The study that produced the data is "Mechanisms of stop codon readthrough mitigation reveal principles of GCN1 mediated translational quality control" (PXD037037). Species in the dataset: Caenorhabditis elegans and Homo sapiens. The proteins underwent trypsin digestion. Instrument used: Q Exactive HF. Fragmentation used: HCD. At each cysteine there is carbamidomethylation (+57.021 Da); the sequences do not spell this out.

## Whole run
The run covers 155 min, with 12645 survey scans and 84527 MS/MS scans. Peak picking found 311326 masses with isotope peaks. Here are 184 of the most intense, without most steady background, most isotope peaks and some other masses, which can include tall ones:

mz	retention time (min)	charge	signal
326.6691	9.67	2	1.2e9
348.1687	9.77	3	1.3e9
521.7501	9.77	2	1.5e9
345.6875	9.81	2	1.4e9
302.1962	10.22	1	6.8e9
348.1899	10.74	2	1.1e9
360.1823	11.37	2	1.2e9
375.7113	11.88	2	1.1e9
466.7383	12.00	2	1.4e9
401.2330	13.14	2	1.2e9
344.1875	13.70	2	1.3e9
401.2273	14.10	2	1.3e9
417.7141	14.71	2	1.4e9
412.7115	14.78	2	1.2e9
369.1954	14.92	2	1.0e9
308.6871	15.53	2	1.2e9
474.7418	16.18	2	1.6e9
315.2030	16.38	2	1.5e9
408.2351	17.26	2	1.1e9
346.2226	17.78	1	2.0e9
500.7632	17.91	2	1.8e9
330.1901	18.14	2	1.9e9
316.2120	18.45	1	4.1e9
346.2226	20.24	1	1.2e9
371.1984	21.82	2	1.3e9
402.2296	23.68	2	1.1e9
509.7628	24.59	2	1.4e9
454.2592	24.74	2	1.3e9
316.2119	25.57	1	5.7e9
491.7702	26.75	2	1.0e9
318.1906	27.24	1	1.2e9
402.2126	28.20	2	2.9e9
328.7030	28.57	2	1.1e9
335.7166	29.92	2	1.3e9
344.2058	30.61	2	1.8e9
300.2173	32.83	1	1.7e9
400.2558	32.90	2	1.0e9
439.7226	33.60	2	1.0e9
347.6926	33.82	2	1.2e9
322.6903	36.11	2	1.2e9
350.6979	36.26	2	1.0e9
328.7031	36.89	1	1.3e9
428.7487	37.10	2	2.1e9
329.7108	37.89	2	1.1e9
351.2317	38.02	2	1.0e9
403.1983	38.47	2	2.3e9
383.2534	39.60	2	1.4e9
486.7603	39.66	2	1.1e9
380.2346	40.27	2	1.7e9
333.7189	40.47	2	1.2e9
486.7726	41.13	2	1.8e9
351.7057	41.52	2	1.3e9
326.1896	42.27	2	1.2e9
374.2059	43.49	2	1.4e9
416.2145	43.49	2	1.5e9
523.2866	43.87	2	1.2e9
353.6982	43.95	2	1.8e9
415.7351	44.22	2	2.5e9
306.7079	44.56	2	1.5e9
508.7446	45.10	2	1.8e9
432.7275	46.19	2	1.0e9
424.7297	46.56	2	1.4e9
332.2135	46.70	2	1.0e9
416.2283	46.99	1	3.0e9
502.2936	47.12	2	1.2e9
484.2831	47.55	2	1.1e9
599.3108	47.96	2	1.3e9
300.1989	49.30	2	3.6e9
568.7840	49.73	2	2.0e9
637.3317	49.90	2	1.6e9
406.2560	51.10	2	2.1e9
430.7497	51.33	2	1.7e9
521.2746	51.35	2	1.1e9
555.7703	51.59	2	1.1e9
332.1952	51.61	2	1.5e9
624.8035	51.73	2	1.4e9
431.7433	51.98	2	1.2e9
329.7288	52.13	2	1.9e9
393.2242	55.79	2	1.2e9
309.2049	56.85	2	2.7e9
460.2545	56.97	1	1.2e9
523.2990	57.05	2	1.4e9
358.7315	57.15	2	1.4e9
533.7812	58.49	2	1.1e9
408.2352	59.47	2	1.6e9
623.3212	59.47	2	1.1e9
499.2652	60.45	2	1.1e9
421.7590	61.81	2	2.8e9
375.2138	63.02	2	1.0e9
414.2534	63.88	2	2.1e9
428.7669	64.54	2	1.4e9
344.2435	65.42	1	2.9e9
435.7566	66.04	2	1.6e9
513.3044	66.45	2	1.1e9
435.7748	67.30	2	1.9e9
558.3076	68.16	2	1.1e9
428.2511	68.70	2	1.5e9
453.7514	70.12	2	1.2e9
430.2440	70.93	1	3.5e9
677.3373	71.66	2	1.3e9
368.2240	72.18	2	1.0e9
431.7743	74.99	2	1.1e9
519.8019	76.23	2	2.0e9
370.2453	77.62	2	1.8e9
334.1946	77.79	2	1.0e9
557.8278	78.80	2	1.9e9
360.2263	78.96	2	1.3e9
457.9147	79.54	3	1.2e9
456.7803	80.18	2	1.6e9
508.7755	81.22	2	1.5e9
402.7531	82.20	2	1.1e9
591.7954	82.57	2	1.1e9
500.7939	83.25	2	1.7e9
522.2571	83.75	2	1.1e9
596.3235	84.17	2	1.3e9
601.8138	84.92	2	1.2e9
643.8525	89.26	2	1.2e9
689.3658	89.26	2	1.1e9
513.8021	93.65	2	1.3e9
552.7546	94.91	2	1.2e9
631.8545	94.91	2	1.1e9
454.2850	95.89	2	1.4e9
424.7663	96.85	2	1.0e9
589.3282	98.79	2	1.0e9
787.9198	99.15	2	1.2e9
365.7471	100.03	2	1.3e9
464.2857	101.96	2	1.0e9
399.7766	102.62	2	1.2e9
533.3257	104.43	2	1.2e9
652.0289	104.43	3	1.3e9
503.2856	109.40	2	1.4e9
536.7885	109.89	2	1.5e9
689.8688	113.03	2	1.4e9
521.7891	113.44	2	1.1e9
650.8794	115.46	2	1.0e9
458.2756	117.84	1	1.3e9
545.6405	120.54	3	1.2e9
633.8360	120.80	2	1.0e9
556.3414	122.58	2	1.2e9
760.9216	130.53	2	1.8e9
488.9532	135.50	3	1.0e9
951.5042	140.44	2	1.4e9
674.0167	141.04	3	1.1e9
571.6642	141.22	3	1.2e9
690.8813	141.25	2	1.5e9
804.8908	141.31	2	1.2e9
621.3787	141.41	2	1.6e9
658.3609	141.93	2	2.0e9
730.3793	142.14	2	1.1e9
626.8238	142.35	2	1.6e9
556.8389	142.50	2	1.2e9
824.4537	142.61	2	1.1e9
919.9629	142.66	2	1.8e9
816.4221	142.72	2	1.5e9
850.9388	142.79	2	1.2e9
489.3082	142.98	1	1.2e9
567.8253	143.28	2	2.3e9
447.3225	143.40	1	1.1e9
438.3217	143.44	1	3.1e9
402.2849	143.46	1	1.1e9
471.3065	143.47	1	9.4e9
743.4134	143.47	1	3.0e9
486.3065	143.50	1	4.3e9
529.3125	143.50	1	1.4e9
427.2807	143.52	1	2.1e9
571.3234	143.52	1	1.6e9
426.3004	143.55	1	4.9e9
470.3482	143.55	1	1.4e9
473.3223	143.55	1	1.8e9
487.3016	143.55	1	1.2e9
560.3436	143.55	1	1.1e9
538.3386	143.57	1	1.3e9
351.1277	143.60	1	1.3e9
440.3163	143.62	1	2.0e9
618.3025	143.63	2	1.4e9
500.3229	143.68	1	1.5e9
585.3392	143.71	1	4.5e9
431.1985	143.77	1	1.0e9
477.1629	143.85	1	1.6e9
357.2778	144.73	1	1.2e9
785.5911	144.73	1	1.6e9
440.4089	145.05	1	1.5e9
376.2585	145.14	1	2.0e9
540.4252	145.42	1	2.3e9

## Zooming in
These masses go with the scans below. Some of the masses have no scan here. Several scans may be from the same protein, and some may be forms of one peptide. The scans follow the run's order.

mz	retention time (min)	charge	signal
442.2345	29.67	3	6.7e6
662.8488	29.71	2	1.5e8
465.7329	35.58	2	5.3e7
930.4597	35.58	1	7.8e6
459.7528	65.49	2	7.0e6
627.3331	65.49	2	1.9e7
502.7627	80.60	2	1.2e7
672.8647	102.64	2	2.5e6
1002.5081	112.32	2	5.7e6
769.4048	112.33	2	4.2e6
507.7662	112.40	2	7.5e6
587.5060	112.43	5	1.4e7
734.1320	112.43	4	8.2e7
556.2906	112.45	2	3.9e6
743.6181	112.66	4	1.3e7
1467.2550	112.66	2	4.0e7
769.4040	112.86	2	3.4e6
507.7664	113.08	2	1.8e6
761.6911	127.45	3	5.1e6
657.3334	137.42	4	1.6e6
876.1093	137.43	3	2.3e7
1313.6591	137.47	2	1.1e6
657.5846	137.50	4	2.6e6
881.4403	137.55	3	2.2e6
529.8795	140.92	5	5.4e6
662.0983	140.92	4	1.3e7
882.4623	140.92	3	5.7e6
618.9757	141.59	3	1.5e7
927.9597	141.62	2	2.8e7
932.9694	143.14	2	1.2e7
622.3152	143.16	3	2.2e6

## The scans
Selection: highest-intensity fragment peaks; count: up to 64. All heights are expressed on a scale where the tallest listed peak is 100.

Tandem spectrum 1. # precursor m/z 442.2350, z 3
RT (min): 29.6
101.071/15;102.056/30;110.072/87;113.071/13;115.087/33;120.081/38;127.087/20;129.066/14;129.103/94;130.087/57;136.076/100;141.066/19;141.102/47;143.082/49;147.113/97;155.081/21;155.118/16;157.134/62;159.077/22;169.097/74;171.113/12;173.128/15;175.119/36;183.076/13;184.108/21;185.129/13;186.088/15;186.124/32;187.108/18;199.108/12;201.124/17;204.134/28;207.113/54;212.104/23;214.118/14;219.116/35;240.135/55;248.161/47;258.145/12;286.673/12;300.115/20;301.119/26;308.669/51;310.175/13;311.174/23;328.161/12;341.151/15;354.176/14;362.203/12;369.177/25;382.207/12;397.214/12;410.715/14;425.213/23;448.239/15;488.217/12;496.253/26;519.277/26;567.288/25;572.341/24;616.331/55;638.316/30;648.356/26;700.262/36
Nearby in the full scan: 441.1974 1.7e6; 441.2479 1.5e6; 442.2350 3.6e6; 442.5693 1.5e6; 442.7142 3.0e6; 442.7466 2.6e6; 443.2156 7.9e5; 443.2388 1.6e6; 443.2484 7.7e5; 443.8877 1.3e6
Fragment matches: 102.056 = immonium E | 115.087 = a_2 | 129.103 = y_1-H2O | 130.087 = y_1-NH3 | 143.082 = b_2 | 147.113 = y_1 | 186.088 = int AGG | 186.124 = a_3 | 214.118 = b_3 | 240.135 = int AAP | 248.161 = y_2 | 308.669 = y_6++ | 311.174 = b_4 | 354.176 = int PAAGG | 369.177 = int PAAE | 382.207 = b_5 | 425.213 = int PAAGGA | 448.239 = y_4 | 519.277 = y_5 | 567.288 = b_8 | 616.331 = y_6
Ranked matches:
* AAAPAAGGAAPAAETK (prob. 0.99)

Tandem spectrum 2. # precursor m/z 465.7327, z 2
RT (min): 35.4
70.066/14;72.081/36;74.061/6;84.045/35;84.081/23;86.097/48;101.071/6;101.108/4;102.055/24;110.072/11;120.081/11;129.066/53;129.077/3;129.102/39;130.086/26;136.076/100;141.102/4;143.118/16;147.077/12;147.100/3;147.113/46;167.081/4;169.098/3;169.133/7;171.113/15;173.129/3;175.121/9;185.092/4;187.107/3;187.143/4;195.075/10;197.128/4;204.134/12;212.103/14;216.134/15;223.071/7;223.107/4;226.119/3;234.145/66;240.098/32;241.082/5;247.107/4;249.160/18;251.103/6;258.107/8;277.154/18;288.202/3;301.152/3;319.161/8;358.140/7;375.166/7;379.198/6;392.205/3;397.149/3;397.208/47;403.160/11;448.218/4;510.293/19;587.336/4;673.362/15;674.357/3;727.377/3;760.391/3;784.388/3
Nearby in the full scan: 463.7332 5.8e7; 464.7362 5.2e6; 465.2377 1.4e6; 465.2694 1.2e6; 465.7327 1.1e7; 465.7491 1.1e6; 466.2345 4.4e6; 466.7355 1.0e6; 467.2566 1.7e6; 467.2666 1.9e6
Fragment matches: 84.045 = immonium E-H2O | 84.081 = immonium K-NH3 | 86.097 = immonium L/I | 101.071 = immonium Q | 101.108 = immonium K | 102.055 = a_1 | 129.102 = y_1-H2O | 130.086 = y_1-NH3 | 136.076 = immonium Y | 147.113 = y_1 | 216.134 = y_2-H2O | 223.107 = int YS-CO | 234.145 = y_2 | 240.098 = b_2-H2O | 241.082 = b_2-NH3 | 249.160 = int YL-CO | 251.103 = int YS | 258.107 = b_2 | 277.154 = int YL | 379.198 = y_3-H2O | 392.205 = y_6-H2O++ | 397.208 = y_3 | 403.160 = b_3-H2O | 510.293 = y_4 | 673.362 = y_5 | 784.388 = y_6-NH3
Ranked matches:
* EQYLYSK (prob. 0.98)

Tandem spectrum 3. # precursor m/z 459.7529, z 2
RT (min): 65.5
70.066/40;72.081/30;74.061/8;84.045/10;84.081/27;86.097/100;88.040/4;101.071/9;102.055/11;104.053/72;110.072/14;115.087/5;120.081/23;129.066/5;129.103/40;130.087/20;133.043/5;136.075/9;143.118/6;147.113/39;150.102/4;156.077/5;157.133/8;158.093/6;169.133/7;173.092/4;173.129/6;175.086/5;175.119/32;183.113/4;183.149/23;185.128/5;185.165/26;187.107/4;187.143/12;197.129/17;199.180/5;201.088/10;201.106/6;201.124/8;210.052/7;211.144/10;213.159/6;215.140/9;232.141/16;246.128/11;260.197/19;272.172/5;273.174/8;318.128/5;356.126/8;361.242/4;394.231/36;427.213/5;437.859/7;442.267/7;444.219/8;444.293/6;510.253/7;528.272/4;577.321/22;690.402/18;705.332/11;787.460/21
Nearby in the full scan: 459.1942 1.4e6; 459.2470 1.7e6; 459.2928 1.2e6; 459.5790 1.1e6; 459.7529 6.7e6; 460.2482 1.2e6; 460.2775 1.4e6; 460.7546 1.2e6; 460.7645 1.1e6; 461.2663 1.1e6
Fragment matches: 70.066 = immonium P | 74.061 = immonium T | 84.045 = immonium E-H2O | 84.081 = immonium K-NH3 | 86.097 = immonium L/I | 102.055 = immonium E | 104.053 = immonium M | 129.103 = y_1-H2O | 130.087 = y_1-NH3 | 147.113 = y_1 | 173.129 = int LS-CO | 183.113 = int LS-H2O | 183.149 = int PL-CO | 187.143 = int TL-CO | 197.129 = int TL-H2O | 201.106 = a_2 | 201.124 = int LS | 211.144 = int PL | 215.140 = int TL | 260.197 = y_2 | 318.128 = int SET | 361.242 = y_3 | 394.231 = y_7++ | 577.321 = y_5 | 690.402 = y_6 | 787.460 = y_7
Ranked matches:
* MPLSETLK (prob. 0.99)

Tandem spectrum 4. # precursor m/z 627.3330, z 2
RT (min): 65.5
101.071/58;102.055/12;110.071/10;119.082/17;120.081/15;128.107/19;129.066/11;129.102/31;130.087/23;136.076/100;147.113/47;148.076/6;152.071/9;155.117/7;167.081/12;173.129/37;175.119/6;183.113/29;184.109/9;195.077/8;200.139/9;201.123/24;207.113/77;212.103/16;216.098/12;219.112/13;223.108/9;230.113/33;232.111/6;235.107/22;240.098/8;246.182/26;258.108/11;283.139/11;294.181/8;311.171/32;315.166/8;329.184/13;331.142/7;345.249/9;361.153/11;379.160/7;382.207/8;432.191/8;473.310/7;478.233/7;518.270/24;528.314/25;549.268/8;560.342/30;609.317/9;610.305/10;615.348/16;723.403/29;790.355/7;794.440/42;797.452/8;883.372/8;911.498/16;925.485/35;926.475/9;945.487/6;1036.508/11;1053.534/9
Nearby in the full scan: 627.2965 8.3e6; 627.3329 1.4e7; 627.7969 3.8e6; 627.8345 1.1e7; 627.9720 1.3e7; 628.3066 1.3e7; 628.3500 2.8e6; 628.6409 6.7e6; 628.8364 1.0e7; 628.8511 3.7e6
Fragment matches: 101.071 = immonium Q | 129.102 = y_1-H2O | 130.087 = y_1-NH3 | 136.076 = immonium Y | 147.113 = y_1 | 173.129 = a_2 | 183.113 = b_2-H2O | 201.123 = b_2 | 207.113 = int AY-CO | 212.103 = int TQ-H2O | 216.098 = int SQ | 230.113 = int TQ | 235.107 = int AY | 246.182 = y_2 | 311.171 = b_3-H2O | 315.166 = int SQV | 329.184 = b_3 | 331.142 = int QMA | 345.249 = y_3 | 361.153 = int TQM | 379.160 = int YSQ | 432.191 = int TQMA | 473.310 = y_4 | 478.233 = int YSQV | 518.270 = y_9-H2O++ | 560.342 = y_5 | 723.403 = y_6 | 794.440 = y_7 | 925.485 = y_8 | 1036.508 = y_9-NH3 | 1053.534 = y_9
Ranked matches:
* VTQMAYSQVVK (prob. 0.99)

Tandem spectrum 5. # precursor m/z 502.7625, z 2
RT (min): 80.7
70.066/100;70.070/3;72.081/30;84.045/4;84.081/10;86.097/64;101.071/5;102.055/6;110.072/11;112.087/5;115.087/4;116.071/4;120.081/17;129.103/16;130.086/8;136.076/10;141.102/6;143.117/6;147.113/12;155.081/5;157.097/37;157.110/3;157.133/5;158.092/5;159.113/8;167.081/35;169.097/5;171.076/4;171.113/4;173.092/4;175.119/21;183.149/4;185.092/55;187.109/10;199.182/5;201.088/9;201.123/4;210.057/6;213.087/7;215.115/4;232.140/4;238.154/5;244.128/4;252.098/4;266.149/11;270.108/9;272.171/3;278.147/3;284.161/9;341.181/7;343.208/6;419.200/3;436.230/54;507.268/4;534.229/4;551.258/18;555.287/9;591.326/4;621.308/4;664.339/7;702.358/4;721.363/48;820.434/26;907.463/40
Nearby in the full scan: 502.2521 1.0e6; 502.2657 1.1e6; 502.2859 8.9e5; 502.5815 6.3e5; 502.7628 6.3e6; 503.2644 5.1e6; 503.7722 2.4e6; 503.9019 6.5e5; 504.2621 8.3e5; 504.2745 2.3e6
Fragment matches: 70.066 = immonium P | 86.097 = immonium L/I | 112.087 = immonium R-NH3 | 120.081 = immonium F | 158.092 = y_1-NH3 | 171.076 = b_2-H2O | 175.119 = y_1 | 272.171 = y_2 | 278.147 = y_5++ | 284.161 = b_3-H2O | 343.208 = y_3 | 555.287 = y_5 | 702.358 = y_6
Ranked matches:
* STLFPDAPR via the M+1 peak (prob. 0.45)

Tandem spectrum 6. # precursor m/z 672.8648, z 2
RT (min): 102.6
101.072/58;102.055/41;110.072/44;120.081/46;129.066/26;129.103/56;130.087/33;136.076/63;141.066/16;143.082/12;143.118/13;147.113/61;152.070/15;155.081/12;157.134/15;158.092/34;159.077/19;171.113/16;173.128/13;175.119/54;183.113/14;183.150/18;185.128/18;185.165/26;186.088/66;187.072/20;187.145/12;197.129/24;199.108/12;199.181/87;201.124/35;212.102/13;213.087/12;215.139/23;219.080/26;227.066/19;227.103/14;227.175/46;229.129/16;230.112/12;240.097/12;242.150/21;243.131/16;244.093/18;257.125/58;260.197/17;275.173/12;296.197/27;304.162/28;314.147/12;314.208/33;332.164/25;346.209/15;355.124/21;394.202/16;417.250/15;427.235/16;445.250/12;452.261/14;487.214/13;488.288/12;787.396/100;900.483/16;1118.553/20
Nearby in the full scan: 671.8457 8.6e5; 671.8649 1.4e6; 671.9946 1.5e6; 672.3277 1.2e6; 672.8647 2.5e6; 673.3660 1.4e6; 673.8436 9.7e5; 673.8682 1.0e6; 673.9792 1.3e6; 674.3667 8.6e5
Fragment matches: 129.103 = y_1-H2O | 130.087 = y_1-NH3 | 147.113 = y_1 | 199.181 = a_2 | 201.124 = y_2-NH3 | 227.175 = b_2 | 275.173 = y_3 | 296.197 = b_3-H2O | 314.208 = b_3 | 332.164 = int LSM | 346.209 = y_4 | 394.202 = y_9++ | 417.250 = y_5 | 427.235 = b_4-H2O | 445.250 = b_4 | 488.288 = y_6 | 787.396 = y_9 | 900.483 = y_10 | 1118.553 = y_12
Ranked matches:
* LLSMLPSDAAAGAK (prob. 0.99)

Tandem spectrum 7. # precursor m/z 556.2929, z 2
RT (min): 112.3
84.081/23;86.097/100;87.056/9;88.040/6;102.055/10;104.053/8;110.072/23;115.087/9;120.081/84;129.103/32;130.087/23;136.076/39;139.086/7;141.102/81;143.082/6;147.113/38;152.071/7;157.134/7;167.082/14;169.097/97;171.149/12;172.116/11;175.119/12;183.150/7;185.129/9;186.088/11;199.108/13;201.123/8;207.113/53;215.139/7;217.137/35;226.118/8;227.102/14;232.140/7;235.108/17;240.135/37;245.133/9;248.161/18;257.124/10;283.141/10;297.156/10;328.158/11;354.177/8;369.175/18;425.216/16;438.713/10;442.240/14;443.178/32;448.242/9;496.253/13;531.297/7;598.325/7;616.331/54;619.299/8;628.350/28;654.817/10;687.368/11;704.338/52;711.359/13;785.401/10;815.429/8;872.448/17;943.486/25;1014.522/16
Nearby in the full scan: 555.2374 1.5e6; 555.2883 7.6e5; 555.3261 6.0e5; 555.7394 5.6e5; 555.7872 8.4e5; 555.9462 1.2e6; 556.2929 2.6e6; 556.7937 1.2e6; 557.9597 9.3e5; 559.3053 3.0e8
Against scan 1, this peptide measures about 213.11 Da lighter. The peaks in common include that scan's y_1, y_2, y_4 and y_6. Moved by the same mass: scan 1's b_5 to 169.097 (b_2 here), b_8 to 354.177 (b_5 here).
Fragment matches: 84.081 = immonium K-NH3 | 102.055 = immonium E | 129.103 = y_1-H2O | 130.087 = y_1-NH3 | 141.102 = a_2 | 147.113 = y_1 | 169.097 = b_2 | 186.088 = int AGG | 240.135 = b_3 | 248.161 = y_2 | 257.124 = int AAGG | 297.156 = b_4 | 354.177 = b_5 | 369.175 = int PAAE | 425.216 = b_6 | 448.242 = y_4 | 496.253 = b_7 | 598.325 = y_6-H2O | 616.331 = y_6 | 687.368 = y_7 | 815.429 = y_9 | 872.448 = y_10 | 943.486 = y_11 | 1014.522 = y_12
Ranked matches:
* PAAGGAAPAAETK (prob. 0.99)

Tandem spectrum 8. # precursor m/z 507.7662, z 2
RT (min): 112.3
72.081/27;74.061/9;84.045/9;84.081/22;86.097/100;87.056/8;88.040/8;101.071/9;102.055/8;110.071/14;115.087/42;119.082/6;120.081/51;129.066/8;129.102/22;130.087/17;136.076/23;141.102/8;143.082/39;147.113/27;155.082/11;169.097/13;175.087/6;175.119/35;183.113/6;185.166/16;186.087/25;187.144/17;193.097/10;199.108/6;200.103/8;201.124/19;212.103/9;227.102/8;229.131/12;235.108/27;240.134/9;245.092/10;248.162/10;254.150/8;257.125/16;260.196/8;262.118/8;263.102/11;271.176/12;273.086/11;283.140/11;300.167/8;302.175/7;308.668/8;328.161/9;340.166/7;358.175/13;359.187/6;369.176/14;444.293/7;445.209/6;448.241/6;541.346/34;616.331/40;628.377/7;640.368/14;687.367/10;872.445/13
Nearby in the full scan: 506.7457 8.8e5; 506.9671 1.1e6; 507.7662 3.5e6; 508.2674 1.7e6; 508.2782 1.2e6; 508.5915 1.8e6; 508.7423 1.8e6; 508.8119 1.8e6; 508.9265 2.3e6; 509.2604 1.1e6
Compared with scan 7, this peptide measures about 97.05 Da lighter. Recurring here: that scan's y_1, y_2, y_4, y_6, y_7 and y_10. Shifted by that mass: that scan's b_3 to 143.082 (b_2 here), b_4 to 200.103 (b_3 here), b_5 to 257.125 (b_4 here), b_6 to 328.161 (b_5 here).
Fragment matches: 74.061 = immonium T | 84.045 = immonium E-H2O | 84.081 = immonium K-NH3 | 102.055 = immonium E | 115.087 = a_2 | 129.102 = y_1-H2O | 130.087 = y_1-NH3 | 143.082 = b_2 | 147.113 = y_1 | 186.087 = int AGG | 200.103 = b_3 | 229.131 = a_4 | 240.134 = int AAP | 248.162 = y_2 | 257.125 = b_4 | 300.167 = a_5 | 308.668 = y_6++ | 328.161 = b_5 | 369.176 = int PAAE | 448.241 = y_4 | 616.331 = y_6 | 687.367 = y_7 | 872.445 = y_10
Ranked matches:
* AAGGAAPAAETK (prob. 0.99)

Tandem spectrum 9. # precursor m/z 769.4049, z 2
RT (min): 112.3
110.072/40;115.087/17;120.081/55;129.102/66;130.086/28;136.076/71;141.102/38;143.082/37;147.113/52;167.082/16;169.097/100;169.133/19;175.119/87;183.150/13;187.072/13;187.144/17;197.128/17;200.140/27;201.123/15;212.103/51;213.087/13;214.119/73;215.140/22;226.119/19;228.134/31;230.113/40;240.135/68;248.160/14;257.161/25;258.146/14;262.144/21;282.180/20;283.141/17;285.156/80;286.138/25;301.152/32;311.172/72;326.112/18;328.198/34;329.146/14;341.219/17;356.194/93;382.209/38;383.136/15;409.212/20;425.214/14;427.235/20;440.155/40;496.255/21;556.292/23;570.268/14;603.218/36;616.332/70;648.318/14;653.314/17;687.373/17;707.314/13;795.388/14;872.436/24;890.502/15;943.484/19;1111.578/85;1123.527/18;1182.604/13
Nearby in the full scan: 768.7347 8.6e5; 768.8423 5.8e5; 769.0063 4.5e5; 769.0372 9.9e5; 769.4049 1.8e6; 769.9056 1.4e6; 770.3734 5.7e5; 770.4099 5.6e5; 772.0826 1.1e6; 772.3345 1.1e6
Against scan 1, this peptide measures about 213.11 Da heavier. The peaks in common include scan 1's b_2, b_3, y_1, y_2 and y_6.
Fragment matches: 115.087 = a_2 | 129.102 = y_1-H2O | 130.086 = y_1-NH3 | 143.082 = b_2 | 147.113 = y_1 | 214.119 = b_3 | 240.135 = int AAP | 248.160 = y_2 | 257.161 = a_4 | 285.156 = b_4 | 311.172 = int AAAP | 328.198 = a_5 | 356.194 = b_5 | 425.214 = int PAAGGA | 427.235 = b_6 | 556.292 = y_13++ | 616.332 = y_6 | 687.373 = y_7 | 943.484 = y_11 | 1111.578 = y_13 | 1182.604 = y_14
Ranked matches:
* AAAAAAPAAGGAAPAAETK (prob. 0.99)

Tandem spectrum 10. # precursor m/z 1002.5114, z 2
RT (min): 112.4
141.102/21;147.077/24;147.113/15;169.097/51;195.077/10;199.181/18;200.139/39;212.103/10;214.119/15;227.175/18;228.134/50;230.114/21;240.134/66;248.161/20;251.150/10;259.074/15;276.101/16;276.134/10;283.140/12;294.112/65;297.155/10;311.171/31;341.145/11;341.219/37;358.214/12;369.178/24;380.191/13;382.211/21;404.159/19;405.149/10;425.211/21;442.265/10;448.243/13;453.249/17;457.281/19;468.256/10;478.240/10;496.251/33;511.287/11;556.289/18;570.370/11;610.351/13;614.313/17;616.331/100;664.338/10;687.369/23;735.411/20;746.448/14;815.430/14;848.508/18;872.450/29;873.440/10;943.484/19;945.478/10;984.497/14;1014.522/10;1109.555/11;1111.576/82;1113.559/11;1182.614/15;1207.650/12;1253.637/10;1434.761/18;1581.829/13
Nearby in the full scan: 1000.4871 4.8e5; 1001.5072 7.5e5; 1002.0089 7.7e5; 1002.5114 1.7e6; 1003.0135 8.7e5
Relative to scan 9, this peptide measures about 466.21 Da heavier. Shared peaks include that scan's y_1, y_2, y_6, y_7, y_11, y_13, y_13++ and y_14.
Fragment matches: 147.113 = y_1 | 214.119 = int AAA | 240.134 = int APA | 248.161 = y_2 | 297.155 = int PAAG | 311.171 = int APAA | 369.178 = int PAAE | 382.211 = int PAAAA | 448.243 = y_4 | 453.249 = int PAAAAA | 556.289 = y_13++ | 616.331 = y_6 | 687.369 = y_7 | 815.430 = y_9 | 872.450 = y_10 | 943.484 = y_11 | 1014.522 = y_12 | 1111.576 = y_13 | 1182.614 = y_14 | 1253.637 = y_15
Ranked matches:
* GSGPAPAAAAAAPAAGGAAPAAETK (prob. 0.99)

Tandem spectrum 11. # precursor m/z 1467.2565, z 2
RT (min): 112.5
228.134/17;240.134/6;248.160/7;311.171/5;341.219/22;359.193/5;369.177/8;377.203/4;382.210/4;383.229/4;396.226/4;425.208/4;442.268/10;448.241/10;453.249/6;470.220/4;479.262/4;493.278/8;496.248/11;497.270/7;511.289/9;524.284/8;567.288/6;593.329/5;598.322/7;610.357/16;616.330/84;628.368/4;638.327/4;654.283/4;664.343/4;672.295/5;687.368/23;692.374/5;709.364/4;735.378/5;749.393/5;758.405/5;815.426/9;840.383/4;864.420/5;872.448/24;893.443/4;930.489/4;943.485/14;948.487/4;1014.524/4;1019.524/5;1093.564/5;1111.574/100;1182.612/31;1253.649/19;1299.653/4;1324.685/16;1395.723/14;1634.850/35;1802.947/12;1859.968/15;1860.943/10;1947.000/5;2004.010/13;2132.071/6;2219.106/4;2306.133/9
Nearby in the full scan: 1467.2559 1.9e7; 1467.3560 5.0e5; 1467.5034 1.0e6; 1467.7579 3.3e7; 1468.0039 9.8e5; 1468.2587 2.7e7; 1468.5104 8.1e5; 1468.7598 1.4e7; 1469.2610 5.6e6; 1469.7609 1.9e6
Relative to scan 10, the neutral mass is about 929.49 Da heavier. Shared peaks include that scan's y_7, y_9, y_10, y_11, y_12, y_13, y_14 and y_15.
Fragment matches: 228.134 = b_2 | 240.134 = int APA | 248.160 = y_2 | 311.171 = int APAA | 341.219 = b_3 | 359.193 = y_3-H2O | 369.177 = int PAAE | 377.203 = y_3 | 382.210 = int PAAAA | 442.268 = b_4 | 448.241 = y_4 | 453.249 = int PAAAAA | 479.262 = int PAPAAA | 511.289 = b_5-H2O | 598.322 = y_6-H2O | 610.357 = b_6-H2O | 616.330 = y_6 | 628.368 = b_6 | 687.368 = y_7 | 758.405 = y_8 | 815.426 = y_9 | 872.448 = y_10 | 930.489 = b_10 | 943.485 = y_11 | 1014.524 = y_12 | 1093.564 = y_13-H2O | 1111.574 = y_13 | 1182.612 = y_14 | 1253.649 = y_15 | 1299.653 = b_15 | 1324.685 = y_16 | 1395.723 = y_17 | 1634.850 = y_20 | 1802.947 = y_22 | 1859.968 = y_23 | 1947.000 = y_24 | 2004.010 = y_25 | 2132.071 = y_27 | 2219.106 = y_28 | 2306.133 = y_29
Ranked matches:
* NLITSVSSGAGSGPAPAAAAAAPAAGGAAPAAETK (prob. 0.99)

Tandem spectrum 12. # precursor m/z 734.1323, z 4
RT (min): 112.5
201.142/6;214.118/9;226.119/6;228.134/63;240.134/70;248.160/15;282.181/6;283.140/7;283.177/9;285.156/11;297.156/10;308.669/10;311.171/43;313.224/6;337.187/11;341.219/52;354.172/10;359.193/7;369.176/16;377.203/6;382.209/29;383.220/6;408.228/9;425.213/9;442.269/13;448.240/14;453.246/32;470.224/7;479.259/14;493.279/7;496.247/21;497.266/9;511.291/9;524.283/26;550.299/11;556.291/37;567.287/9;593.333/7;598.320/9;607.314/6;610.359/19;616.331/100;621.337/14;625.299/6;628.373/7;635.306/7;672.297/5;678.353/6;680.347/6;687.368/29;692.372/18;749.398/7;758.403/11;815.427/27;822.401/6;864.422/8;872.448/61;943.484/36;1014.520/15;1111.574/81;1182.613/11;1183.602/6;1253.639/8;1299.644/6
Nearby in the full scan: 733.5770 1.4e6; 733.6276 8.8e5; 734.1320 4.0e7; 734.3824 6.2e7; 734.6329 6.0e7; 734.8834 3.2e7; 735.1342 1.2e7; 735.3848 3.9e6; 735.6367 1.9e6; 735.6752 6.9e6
Same neutral mass as scan 11, at another charge and at about the same time. Shared peaks include that scan's y_8, y_9, y_10, y_11, y_12, y_13, y_14 and y_15.
Fragment matches: 214.118 = int AAA | 226.119 = int GPA | 228.134 = b_2 | 240.134 = int APA | 248.160 = y_2 | 285.156 = int AAAA | 297.156 = int PAAG | 308.669 = y_6++ | 311.171 = int APAA | 313.224 = a_3 | 337.187 = int PAPA | 341.219 = b_3 | 359.193 = y_3-H2O | 369.176 = int PAAE | 377.203 = y_3 | 382.209 = int PAAAA | 425.213 = int PAAGGA | 442.269 = b_4 | 448.240 = y_4 | 453.246 = int PAAAAA | 470.224 = int PAAET | 479.259 = int PAPAAA | 511.291 = b_5-H2O | 556.291 = y_13++ | 598.320 = y_6-H2O | 610.359 = b_6-H2O | 616.331 = y_6 | 687.368 = y_7 | 758.403 = y_8 | 815.427 = y_9 | 872.448 = y_10 | 943.484 = y_11 | 1014.520 = y_12 | 1111.574 = y_13 | 1182.613 = y_14 | 1253.639 = y_15 | 1299.644 = b_15
Ranked matches:
* NLITSVSSGAGSGPAPAAAAAAPAAGGAAPAAETK (prob. 0.99)

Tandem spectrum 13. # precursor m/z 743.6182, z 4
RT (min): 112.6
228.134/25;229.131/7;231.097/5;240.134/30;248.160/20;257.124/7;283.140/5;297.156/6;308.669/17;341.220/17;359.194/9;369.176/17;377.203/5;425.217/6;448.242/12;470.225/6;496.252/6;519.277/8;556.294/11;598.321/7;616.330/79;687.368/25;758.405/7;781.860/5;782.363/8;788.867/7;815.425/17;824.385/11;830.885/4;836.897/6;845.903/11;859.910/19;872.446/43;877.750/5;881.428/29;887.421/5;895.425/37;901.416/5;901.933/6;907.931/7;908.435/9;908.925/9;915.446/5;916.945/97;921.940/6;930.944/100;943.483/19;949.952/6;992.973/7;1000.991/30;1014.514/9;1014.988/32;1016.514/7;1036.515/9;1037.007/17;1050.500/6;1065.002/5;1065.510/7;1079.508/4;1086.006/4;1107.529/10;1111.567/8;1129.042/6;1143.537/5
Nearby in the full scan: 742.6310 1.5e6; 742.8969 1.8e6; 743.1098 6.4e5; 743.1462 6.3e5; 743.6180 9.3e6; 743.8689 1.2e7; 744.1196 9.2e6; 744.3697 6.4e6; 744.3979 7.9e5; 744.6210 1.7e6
Fragment matches: -
Ranked matches: unidentified

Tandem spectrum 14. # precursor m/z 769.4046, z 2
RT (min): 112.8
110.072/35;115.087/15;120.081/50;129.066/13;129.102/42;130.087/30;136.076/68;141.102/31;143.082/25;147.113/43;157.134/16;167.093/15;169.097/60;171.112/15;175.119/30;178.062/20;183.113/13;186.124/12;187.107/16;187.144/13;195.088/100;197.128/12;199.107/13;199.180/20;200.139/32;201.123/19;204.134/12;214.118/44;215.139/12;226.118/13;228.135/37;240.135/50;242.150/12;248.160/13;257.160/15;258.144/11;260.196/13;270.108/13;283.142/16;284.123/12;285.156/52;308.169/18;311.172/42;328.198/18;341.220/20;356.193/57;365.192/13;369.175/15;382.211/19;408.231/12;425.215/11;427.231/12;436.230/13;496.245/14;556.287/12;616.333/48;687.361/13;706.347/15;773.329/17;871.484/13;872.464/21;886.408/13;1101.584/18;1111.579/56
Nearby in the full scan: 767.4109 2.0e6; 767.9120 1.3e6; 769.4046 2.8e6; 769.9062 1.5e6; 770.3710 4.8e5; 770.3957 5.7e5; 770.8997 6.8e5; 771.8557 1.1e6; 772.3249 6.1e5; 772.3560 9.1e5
Same precursor as scan 9. The peaks in common include that scan's b_5, b_6, y_1, y_2, y_6, y_7, y_13 and y_13++.
Fragment matches: 115.087 = a_2 | 129.102 = y_1-H2O | 130.087 = y_1-NH3 | 143.082 = b_2 | 147.113 = y_1 | 186.124 = a_3 | 214.118 = b_3 | 240.135 = int AAP | 248.160 = y_2 | 257.160 = a_4 | 285.156 = b_4 | 311.172 = int AAAP | 328.198 = a_5 | 356.193 = b_5 | 369.175 = int PAAE | 425.215 = int PAAGGA | 427.231 = b_6 | 556.287 = y_13++ | 616.333 = y_6 | 687.361 = y_7 | 1111.579 = y_13
Ranked matches:
* AAAAAAPAAGGAAPAAETK (prob. 0.99)

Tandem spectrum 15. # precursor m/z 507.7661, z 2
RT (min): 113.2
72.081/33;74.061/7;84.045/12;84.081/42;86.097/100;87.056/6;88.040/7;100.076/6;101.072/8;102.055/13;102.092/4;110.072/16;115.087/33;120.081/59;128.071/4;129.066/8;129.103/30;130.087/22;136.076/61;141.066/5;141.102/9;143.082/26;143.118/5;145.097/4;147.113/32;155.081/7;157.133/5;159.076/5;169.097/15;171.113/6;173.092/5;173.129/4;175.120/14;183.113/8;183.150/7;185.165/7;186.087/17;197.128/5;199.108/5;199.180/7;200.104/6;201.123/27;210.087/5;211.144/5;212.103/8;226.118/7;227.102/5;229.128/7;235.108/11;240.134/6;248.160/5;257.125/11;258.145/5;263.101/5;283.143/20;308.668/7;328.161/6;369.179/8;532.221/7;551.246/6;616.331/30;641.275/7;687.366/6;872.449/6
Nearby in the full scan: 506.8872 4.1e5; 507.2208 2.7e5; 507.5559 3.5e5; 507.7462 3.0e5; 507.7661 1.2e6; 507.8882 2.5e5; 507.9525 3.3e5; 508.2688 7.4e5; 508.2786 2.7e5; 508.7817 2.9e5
Same precursor as scan 8. Recurring here: scan 8's b_4, b_5, y_1, y_2, y_6, y_6++, y_7 and y_10.
Fragment matches: 74.061 = immonium T | 84.045 = immonium E-H2O | 84.081 = immonium K-NH3 | 102.055 = immonium E | 115.087 = a_2 | 129.103 = y_1-H2O | 130.087 = y_1-NH3 | 143.082 = b_2 | 147.113 = y_1 | 186.087 = int AGG | 200.104 = b_3 | 229.128 = a_4 | 240.134 = int AAP | 248.160 = y_2 | 257.125 = b_4 | 308.668 = y_6++ | 328.161 = b_5 | 369.179 = int PAAE | 616.331 = y_6 | 687.366 = y_7 | 872.449 = y_10
Ranked matches:
* AAGGAAPAAETK (prob. 0.99)

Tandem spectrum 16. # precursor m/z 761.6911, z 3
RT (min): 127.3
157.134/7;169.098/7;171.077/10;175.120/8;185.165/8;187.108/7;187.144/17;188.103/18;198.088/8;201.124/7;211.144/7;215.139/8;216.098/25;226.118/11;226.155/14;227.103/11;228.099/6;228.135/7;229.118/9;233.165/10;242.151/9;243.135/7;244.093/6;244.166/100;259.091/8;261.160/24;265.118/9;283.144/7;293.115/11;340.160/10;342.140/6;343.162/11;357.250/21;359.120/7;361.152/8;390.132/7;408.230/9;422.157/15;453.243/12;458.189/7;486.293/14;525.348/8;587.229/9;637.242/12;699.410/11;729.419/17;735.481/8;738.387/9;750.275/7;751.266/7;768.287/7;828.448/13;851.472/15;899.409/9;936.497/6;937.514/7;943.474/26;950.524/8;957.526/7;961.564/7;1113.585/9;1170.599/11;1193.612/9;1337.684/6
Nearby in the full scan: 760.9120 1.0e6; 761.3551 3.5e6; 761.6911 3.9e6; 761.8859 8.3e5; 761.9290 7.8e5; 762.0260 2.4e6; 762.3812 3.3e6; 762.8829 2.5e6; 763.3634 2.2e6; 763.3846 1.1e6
Fragment matches: 188.103 = a_2 | 198.088 = b_2-H2O | 216.098 = b_2 | 226.155 = y_2-H2O | 228.135 = int GGL | 244.166 = y_2 | 343.162 = int ENV | 357.250 = y_3 | 359.120 = int DEN | 361.152 = b_3-H2O | 390.132 = int EEM | 422.157 = int YEE | 458.189 = int DENV | 486.293 = y_4 | 637.242 = b_5 | 699.410 = y_6 | 750.275 = b_6-H2O | 751.266 = b_6-NH3 | 768.287 = b_6 | 828.448 = y_7 | 943.474 = y_8 | 1113.585 = y_10 | 1170.599 = y_11
Ranked matches:
* NTYEEMVSGTGGLDENVELPK via the M+1 peak (prob. 0.99)

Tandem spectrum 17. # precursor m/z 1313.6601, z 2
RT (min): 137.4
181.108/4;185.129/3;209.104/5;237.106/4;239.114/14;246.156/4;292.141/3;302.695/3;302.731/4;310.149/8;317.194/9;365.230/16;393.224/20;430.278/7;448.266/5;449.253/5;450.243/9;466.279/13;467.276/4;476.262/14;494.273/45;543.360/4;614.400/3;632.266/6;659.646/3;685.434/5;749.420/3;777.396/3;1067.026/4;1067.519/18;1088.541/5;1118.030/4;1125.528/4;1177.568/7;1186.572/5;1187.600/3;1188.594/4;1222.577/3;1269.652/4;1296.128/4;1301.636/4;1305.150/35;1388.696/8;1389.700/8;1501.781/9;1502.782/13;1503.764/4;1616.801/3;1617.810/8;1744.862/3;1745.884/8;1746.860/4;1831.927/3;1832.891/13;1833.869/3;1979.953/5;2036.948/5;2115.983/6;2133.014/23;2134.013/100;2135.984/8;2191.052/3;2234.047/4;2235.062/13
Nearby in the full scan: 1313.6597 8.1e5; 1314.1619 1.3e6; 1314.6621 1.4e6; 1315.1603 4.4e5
Fragment matches: 185.129 = b_2 | 246.156 = y_2 | 292.141 = int AHT-H2O | 310.149 = int AHT | 317.194 = y_3 | 365.230 = a_4 | 393.224 = b_4 | 430.278 = y_4 | 466.279 = a_5 | 476.262 = b_5-H2O | 494.273 = b_5 | 543.360 = y_5 | 614.400 = y_6 | 685.434 = y_7 | 777.396 = b_8-H2O | 1067.026 = y_21++ | 1088.541 = y_10 | 1125.528 = b_12 | 1177.568 = y_23-NH3++ | 1187.600 = y_11 | 1188.594 = y_11 iso1 | 1305.150 = precursor-NH3++ | 1388.696 = y_13 | 1389.700 = y_13 iso1 | 1501.781 = y_14 | 1502.782 = y_14 iso1 | 1616.801 = y_15 | 1744.862 = y_17 | 1831.927 = y_18 | 2115.983 = y_21-NH3 | 2133.014 = y_21
Ranked matches:
* LAAHTPGFSGADISNVCNEAALIAAR (prob. 0.99)

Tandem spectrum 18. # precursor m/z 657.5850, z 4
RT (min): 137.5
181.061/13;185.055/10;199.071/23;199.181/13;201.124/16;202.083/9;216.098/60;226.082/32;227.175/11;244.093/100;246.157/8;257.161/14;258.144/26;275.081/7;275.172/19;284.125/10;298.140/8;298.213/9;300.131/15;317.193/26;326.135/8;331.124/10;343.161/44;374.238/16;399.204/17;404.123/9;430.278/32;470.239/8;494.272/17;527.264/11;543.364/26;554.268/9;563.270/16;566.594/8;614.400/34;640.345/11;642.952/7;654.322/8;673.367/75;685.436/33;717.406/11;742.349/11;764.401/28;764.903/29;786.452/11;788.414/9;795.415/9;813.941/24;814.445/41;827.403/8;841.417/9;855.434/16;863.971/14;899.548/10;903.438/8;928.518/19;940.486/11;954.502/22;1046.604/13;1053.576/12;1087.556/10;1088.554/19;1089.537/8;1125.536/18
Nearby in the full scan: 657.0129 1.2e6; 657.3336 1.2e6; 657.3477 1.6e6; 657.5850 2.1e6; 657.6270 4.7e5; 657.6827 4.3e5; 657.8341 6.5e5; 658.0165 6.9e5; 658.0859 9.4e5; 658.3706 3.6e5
Fragment matches: 216.098 = int SGA | 244.093 = int GAD | 246.157 = y_2 | 298.213 = int ALI | 317.193 = y_3 | 331.124 = int SGAD | 404.123 = int CNE | 430.278 = y_4 | 470.239 = b_10++ | 494.272 = b_5 | 543.364 = y_5 | 554.268 = b_12-H2O++ | 563.270 = b_12++ | 614.400 = y_6 | 654.322 = b_14-H2O++ | 685.436 = y_7 | 795.415 = b_8 | 928.518 = y_9 | 1088.554 = y_10 | 1125.536 = b_12
Ranked matches:
* LAAHTPGFSGADISNVCNEAALIAAR via the M+1 peak (prob. 0.90)

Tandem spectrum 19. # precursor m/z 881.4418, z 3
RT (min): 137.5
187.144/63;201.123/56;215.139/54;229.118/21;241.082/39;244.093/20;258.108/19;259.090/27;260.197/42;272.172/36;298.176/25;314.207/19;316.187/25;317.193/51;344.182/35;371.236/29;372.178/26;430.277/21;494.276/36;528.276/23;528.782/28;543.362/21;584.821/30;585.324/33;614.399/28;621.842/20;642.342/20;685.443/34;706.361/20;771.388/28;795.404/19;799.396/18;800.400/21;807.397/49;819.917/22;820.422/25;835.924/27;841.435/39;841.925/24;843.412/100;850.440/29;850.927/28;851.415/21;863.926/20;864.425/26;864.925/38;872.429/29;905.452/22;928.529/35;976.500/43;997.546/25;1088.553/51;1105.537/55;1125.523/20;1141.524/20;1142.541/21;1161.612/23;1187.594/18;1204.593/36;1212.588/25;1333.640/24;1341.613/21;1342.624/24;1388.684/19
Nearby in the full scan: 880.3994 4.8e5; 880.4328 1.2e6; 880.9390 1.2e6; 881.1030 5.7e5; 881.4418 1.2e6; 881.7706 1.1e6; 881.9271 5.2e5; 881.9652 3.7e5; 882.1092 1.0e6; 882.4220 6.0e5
Fragment matches: 244.093 = int GAD | 317.193 = y_3 | 430.277 = y_4 | 494.276 = b_5 | 543.362 = y_5 | 614.399 = y_6 | 642.342 = y_12-H2O++ | 685.443 = y_7 | 800.400 = y_15-NH3++ | 835.924 = y_16-NH3++ | 863.926 = y_17-H2O++ | 864.425 = y_17-NH3++ | 864.925 = y_17-NH3++ iso1 | 928.529 = y_9 | 1088.553 = y_10 | 1141.524 = b_12 | 1388.684 = y_13
Ranked matches:
* LAAHTP[+15.9949]GFSGADISNVCNEAALIAAR (prob. 0.25)

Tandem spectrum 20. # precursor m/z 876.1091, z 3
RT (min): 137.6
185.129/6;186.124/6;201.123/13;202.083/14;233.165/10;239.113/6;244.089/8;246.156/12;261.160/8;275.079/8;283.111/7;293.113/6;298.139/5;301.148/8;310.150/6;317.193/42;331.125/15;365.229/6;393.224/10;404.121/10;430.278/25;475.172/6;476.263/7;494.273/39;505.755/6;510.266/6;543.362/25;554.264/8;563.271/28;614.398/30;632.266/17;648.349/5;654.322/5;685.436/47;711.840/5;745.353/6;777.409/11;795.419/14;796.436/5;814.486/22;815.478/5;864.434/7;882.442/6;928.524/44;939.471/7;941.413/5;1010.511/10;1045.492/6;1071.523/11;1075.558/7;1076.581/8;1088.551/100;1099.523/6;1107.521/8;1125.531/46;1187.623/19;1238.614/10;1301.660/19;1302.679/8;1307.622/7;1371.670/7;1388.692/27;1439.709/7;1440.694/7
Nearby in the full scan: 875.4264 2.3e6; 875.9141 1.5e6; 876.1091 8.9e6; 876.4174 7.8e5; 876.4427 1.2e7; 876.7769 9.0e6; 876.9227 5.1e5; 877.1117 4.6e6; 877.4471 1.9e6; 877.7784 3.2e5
Same neutral mass as scan 17, at another charge and at about the same time. The peaks in common include that scan's y_3, y_4, y_5, y_6, y_7, y_10, y_11 and y_13.
Fragment matches: 185.129 = b_2 | 201.123 = int IS | 202.083 = int SN | 239.113 = int HT | 246.156 = y_2 | 275.079 = int CN | 310.150 = int AHT | 317.193 = y_3 | 331.125 = int SGAD | 365.229 = a_4 | 393.224 = b_4 | 404.121 = int CNE | 430.278 = y_4 | 476.263 = b_5-H2O | 494.273 = b_5 | 505.755 = b_11++ | 543.362 = y_5 | 554.264 = b_12-H2O++ | 563.271 = b_12++ | 614.398 = y_6 | 648.349 = b_7 | 654.322 = b_14-H2O++ | 685.436 = y_7 | 711.840 = b_15-NH3++ | 777.409 = b_8-H2O | 795.419 = b_8 | 814.486 = y_8 | 864.434 = b_9-H2O | 882.442 = b_9 | 928.524 = y_9 | 939.471 = b_10 | 1010.511 = b_11 | 1071.523 = y_10-NH3 | 1088.551 = y_10 | 1107.521 = b_12-H2O | 1125.531 = b_12 | 1187.623 = y_11 | 1238.614 = b_13 | 1301.660 = y_12 | 1307.622 = b_14-H2O | 1371.670 = y_13-NH3 | 1388.692 = y_13 | 1439.709 = b_15
Ranked matches:
* LAAHTPGFSGADISNVCNEAALIAAR (prob. 0.99)

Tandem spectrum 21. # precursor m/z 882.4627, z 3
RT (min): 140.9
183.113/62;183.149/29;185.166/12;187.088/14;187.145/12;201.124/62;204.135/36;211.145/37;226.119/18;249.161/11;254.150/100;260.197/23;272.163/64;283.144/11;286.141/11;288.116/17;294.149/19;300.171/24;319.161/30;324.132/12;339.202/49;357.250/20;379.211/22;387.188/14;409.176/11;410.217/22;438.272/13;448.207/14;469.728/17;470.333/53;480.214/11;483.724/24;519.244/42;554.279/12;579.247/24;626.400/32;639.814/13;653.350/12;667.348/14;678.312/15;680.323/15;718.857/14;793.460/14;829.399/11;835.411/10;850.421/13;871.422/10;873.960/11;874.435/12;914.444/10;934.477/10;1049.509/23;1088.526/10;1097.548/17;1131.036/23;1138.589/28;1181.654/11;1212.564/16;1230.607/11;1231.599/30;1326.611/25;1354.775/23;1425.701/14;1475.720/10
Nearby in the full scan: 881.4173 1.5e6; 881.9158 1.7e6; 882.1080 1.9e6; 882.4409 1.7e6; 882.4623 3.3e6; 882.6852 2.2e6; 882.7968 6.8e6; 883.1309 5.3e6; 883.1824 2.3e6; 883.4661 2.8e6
Fragment matches: 183.113 = b_2-H2O | 187.145 = y_3++ | 201.124 = b_2 | 254.150 = b_3-H2O | 260.197 = y_2 | 272.163 = b_3 | 324.132 = int HAD | 379.211 = int LQH | 470.333 = y_4 | 483.724 = b_9++ | 519.244 = b_10++ | 554.279 = b_5-H2O | 639.814 = b_13++ | 793.460 = y_7 | 829.399 = b_8 | 1088.526 = b_20++ | 1097.548 = y_20-NH3++ | 1181.654 = y_10
Ranked matches:
* TVAYHEAGHAIAGWFLQHADPLLK (prob. 0.90)

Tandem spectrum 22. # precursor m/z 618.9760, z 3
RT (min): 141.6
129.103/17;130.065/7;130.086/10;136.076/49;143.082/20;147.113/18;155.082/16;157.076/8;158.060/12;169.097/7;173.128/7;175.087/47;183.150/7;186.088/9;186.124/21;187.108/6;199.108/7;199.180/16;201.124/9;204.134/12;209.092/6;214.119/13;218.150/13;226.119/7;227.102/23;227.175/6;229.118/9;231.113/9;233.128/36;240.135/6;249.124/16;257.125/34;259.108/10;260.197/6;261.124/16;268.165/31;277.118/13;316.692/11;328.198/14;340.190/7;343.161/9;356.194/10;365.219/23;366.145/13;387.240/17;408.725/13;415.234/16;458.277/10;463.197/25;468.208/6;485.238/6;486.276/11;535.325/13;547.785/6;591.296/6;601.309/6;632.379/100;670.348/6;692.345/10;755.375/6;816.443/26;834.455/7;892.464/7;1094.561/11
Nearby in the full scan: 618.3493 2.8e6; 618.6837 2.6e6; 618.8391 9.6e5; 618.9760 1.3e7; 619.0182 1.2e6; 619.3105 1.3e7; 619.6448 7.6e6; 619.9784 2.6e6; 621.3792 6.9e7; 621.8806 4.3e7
Fragment matches: 129.103 = y_1-H2O | 130.086 = y_1-NH3 | 136.076 = immonium Y | 143.082 = b_2 | 147.113 = y_1 | 201.124 = y_2-NH3 | 218.150 = y_2 | 257.125 = b_3 | 268.165 = y_5++ | 316.692 = y_6++ | 328.198 = a_4 | 343.161 = int NVE | 356.194 = b_4 | 365.219 = y_3 | 415.234 = int PGLF | 463.197 = int PYW[+15.9949] | 468.208 = b_5-NH3 | 485.238 = b_5 | 486.276 = int PGLFA | 535.325 = y_5 | 547.785 = y_9++ | 632.379 = y_6 | 834.455 = y_7 | 1094.561 = y_9
Ranked matches:
* AANVEFEPYW[+15.9949]PGLFAK (prob. 0.90)

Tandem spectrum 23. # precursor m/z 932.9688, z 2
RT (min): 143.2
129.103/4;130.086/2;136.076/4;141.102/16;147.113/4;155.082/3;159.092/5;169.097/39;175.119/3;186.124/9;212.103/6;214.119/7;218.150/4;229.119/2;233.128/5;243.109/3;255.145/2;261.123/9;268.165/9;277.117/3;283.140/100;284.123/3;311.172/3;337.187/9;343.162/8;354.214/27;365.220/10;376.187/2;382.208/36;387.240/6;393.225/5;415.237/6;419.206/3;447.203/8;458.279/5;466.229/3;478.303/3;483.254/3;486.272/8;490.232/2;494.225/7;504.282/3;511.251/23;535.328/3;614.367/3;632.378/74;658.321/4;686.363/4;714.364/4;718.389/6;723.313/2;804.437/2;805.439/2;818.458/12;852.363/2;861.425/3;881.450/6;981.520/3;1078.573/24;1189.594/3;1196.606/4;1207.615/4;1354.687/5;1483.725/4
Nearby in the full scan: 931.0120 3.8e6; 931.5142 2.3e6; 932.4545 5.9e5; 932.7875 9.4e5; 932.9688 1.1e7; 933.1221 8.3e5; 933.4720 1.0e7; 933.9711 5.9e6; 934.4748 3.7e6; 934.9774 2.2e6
Against scan 22, this peptide measures about 10.02 Da heavier. Recurring here: that scan's y_1, y_2, y_3, y_5 and y_6.
Fragment matches: 129.103 = y_1-H2O | 130.086 = y_1-NH3 | 136.076 = immonium Y | 141.102 = a_2 | 147.113 = y_1 | 155.082 = int PG | 159.092 = immonium W | 169.097 = b_2 | 186.124 = int NV-CO | 214.119 = int NV | 218.150 = y_2 | 229.119 = int VE | 233.128 = int PY-CO | 255.145 = a_3 | 261.123 = int PY | 268.165 = int PGL | 277.117 = int EF | 283.140 = b_3 | 343.162 = int NVE | 354.214 = a_4 | 365.220 = y_3 | 376.187 = int VEF | 382.208 = b_4 | 415.237 = int PGLF | 447.203 = int PYW | 478.303 = y_4 | 483.254 = a_5 | 486.272 = int PGLFA | 490.232 = int NVEF | 494.225 = b_5-NH3 | 511.251 = b_5 | 535.328 = y_5 | 632.378 = y_6 | 658.321 = b_6 | 714.364 = int PYWPGL | 818.458 = y_7 | 981.520 = y_8 | 1078.573 = y_9 | 1189.594 = y_10-H2O | 1207.615 = y_10 | 1354.687 = y_11 | 1483.725 = y_12
Ranked matches:
* [+26.0157]-AANVEFEPYWPGLFAK (prob. 0.90)

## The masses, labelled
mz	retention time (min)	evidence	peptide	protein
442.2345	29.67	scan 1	AAAPAAGGAAPAAETK	rplp-1
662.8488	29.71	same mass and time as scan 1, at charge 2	AAAPAAGGAAPAAETK	rplp-1
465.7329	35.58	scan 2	EQYLYSK	spg-7
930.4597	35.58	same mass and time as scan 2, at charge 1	EQYLYSK	spg-7
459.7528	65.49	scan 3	MPLSETLK	ArgoN domain-containing protein (Q95PZ6)
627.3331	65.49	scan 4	VTQMAYSQVVK	spg-7
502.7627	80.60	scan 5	STLFPDAPR via the M+1 peak (only a guess)	ArgoN domain-containing protein (Q95PZ6), if the peptide is right
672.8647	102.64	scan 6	LLSMLPSDAAAGAK	ArgoN domain-containing protein (Q95PZ6)
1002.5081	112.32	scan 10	GSGPAPAAAAAAPAAGGAAPAAETK	rplp-1
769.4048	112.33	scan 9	AAAAAAPAAGGAAPAAETK	rplp-1
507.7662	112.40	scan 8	AAGGAAPAAETK	rplp-1
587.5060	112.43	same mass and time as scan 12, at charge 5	NLITSVSSGAGSGPAPAAAAAAPAAGGAAPAAETK	rplp-1
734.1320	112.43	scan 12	NLITSVSSGAGSGPAPAAAAAAPAAGGAAPAAETK	rplp-1
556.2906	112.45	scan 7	PAAGGAAPAAETK	rplp-1
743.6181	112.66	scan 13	unassigned	-
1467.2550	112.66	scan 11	NLITSVSSGAGSGPAPAAAAAAPAAGGAAPAAETK	rplp-1
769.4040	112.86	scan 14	AAAAAAPAAGGAAPAAETK	rplp-1
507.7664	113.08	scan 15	AAGGAAPAAETK	rplp-1
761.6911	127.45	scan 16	NTYEEMVSGTGGLDENVELPK via the M+1 peak	spg-7
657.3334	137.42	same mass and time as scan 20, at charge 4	LAAHTPGFSGADISNVCNEAALIAAR	spg-7
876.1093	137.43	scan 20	LAAHTPGFSGADISNVCNEAALIAAR	spg-7
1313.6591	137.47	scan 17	LAAHTPGFSGADISNVCNEAALIAAR	spg-7
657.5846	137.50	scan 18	LAAHTPGFSGADISNVCNEAALIAAR via the M+1 peak	spg-7
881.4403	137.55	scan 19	LAAHTP[+15.9949]GFSGADISNVCNEAALIAAR (only a guess)	spg-7, if the peptide is right
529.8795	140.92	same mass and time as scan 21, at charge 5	TVAYHEAGHAIAGWFLQHADPLLK	spg-7
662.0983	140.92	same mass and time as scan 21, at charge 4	TVAYHEAGHAIAGWFLQHADPLLK	spg-7
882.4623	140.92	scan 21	TVAYHEAGHAIAGWFLQHADPLLK	spg-7
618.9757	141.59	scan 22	AANVEFEPYW[+15.9949]PGLFAK	rplp-1
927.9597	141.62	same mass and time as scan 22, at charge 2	AANVEFEPYW[+15.9949]PGLFAK	rplp-1
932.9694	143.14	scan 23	[+26.0157]-AANVEFEPYWPGLFAK	rplp-1
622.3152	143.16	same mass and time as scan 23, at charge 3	[+26.0157]-AANVEFEPYWPGLFAK	rplp-1

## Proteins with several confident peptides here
- Scans 1, 7, 8, 9, 10, 11, 12, 14, 15, 22 and 23: 7 peptides of Large ribosomal subunit protein P1 (rplp-1, P91913). These scans cover residues 34-49 and 58-92 of its 111 residues.
- Scans 2, 4, 16, 17, 18, 20 and 21: 5 peptides of AFG3-like protein spg-7 (spg-7, Q9N3T5). These scans cover residues 494-519, 555-578, 597-603, 638-648 and 739-759 of its 782 residues. Scan 19 may belong here too.
- Scans 3 and 6: 2 peptides of ArgoN domain-containing protein (CELE_Y66D12A.19, Q95PZ6). These scans cover residues 11-18 and 95-108 of its 457 residues. Scan 5 may belong here too.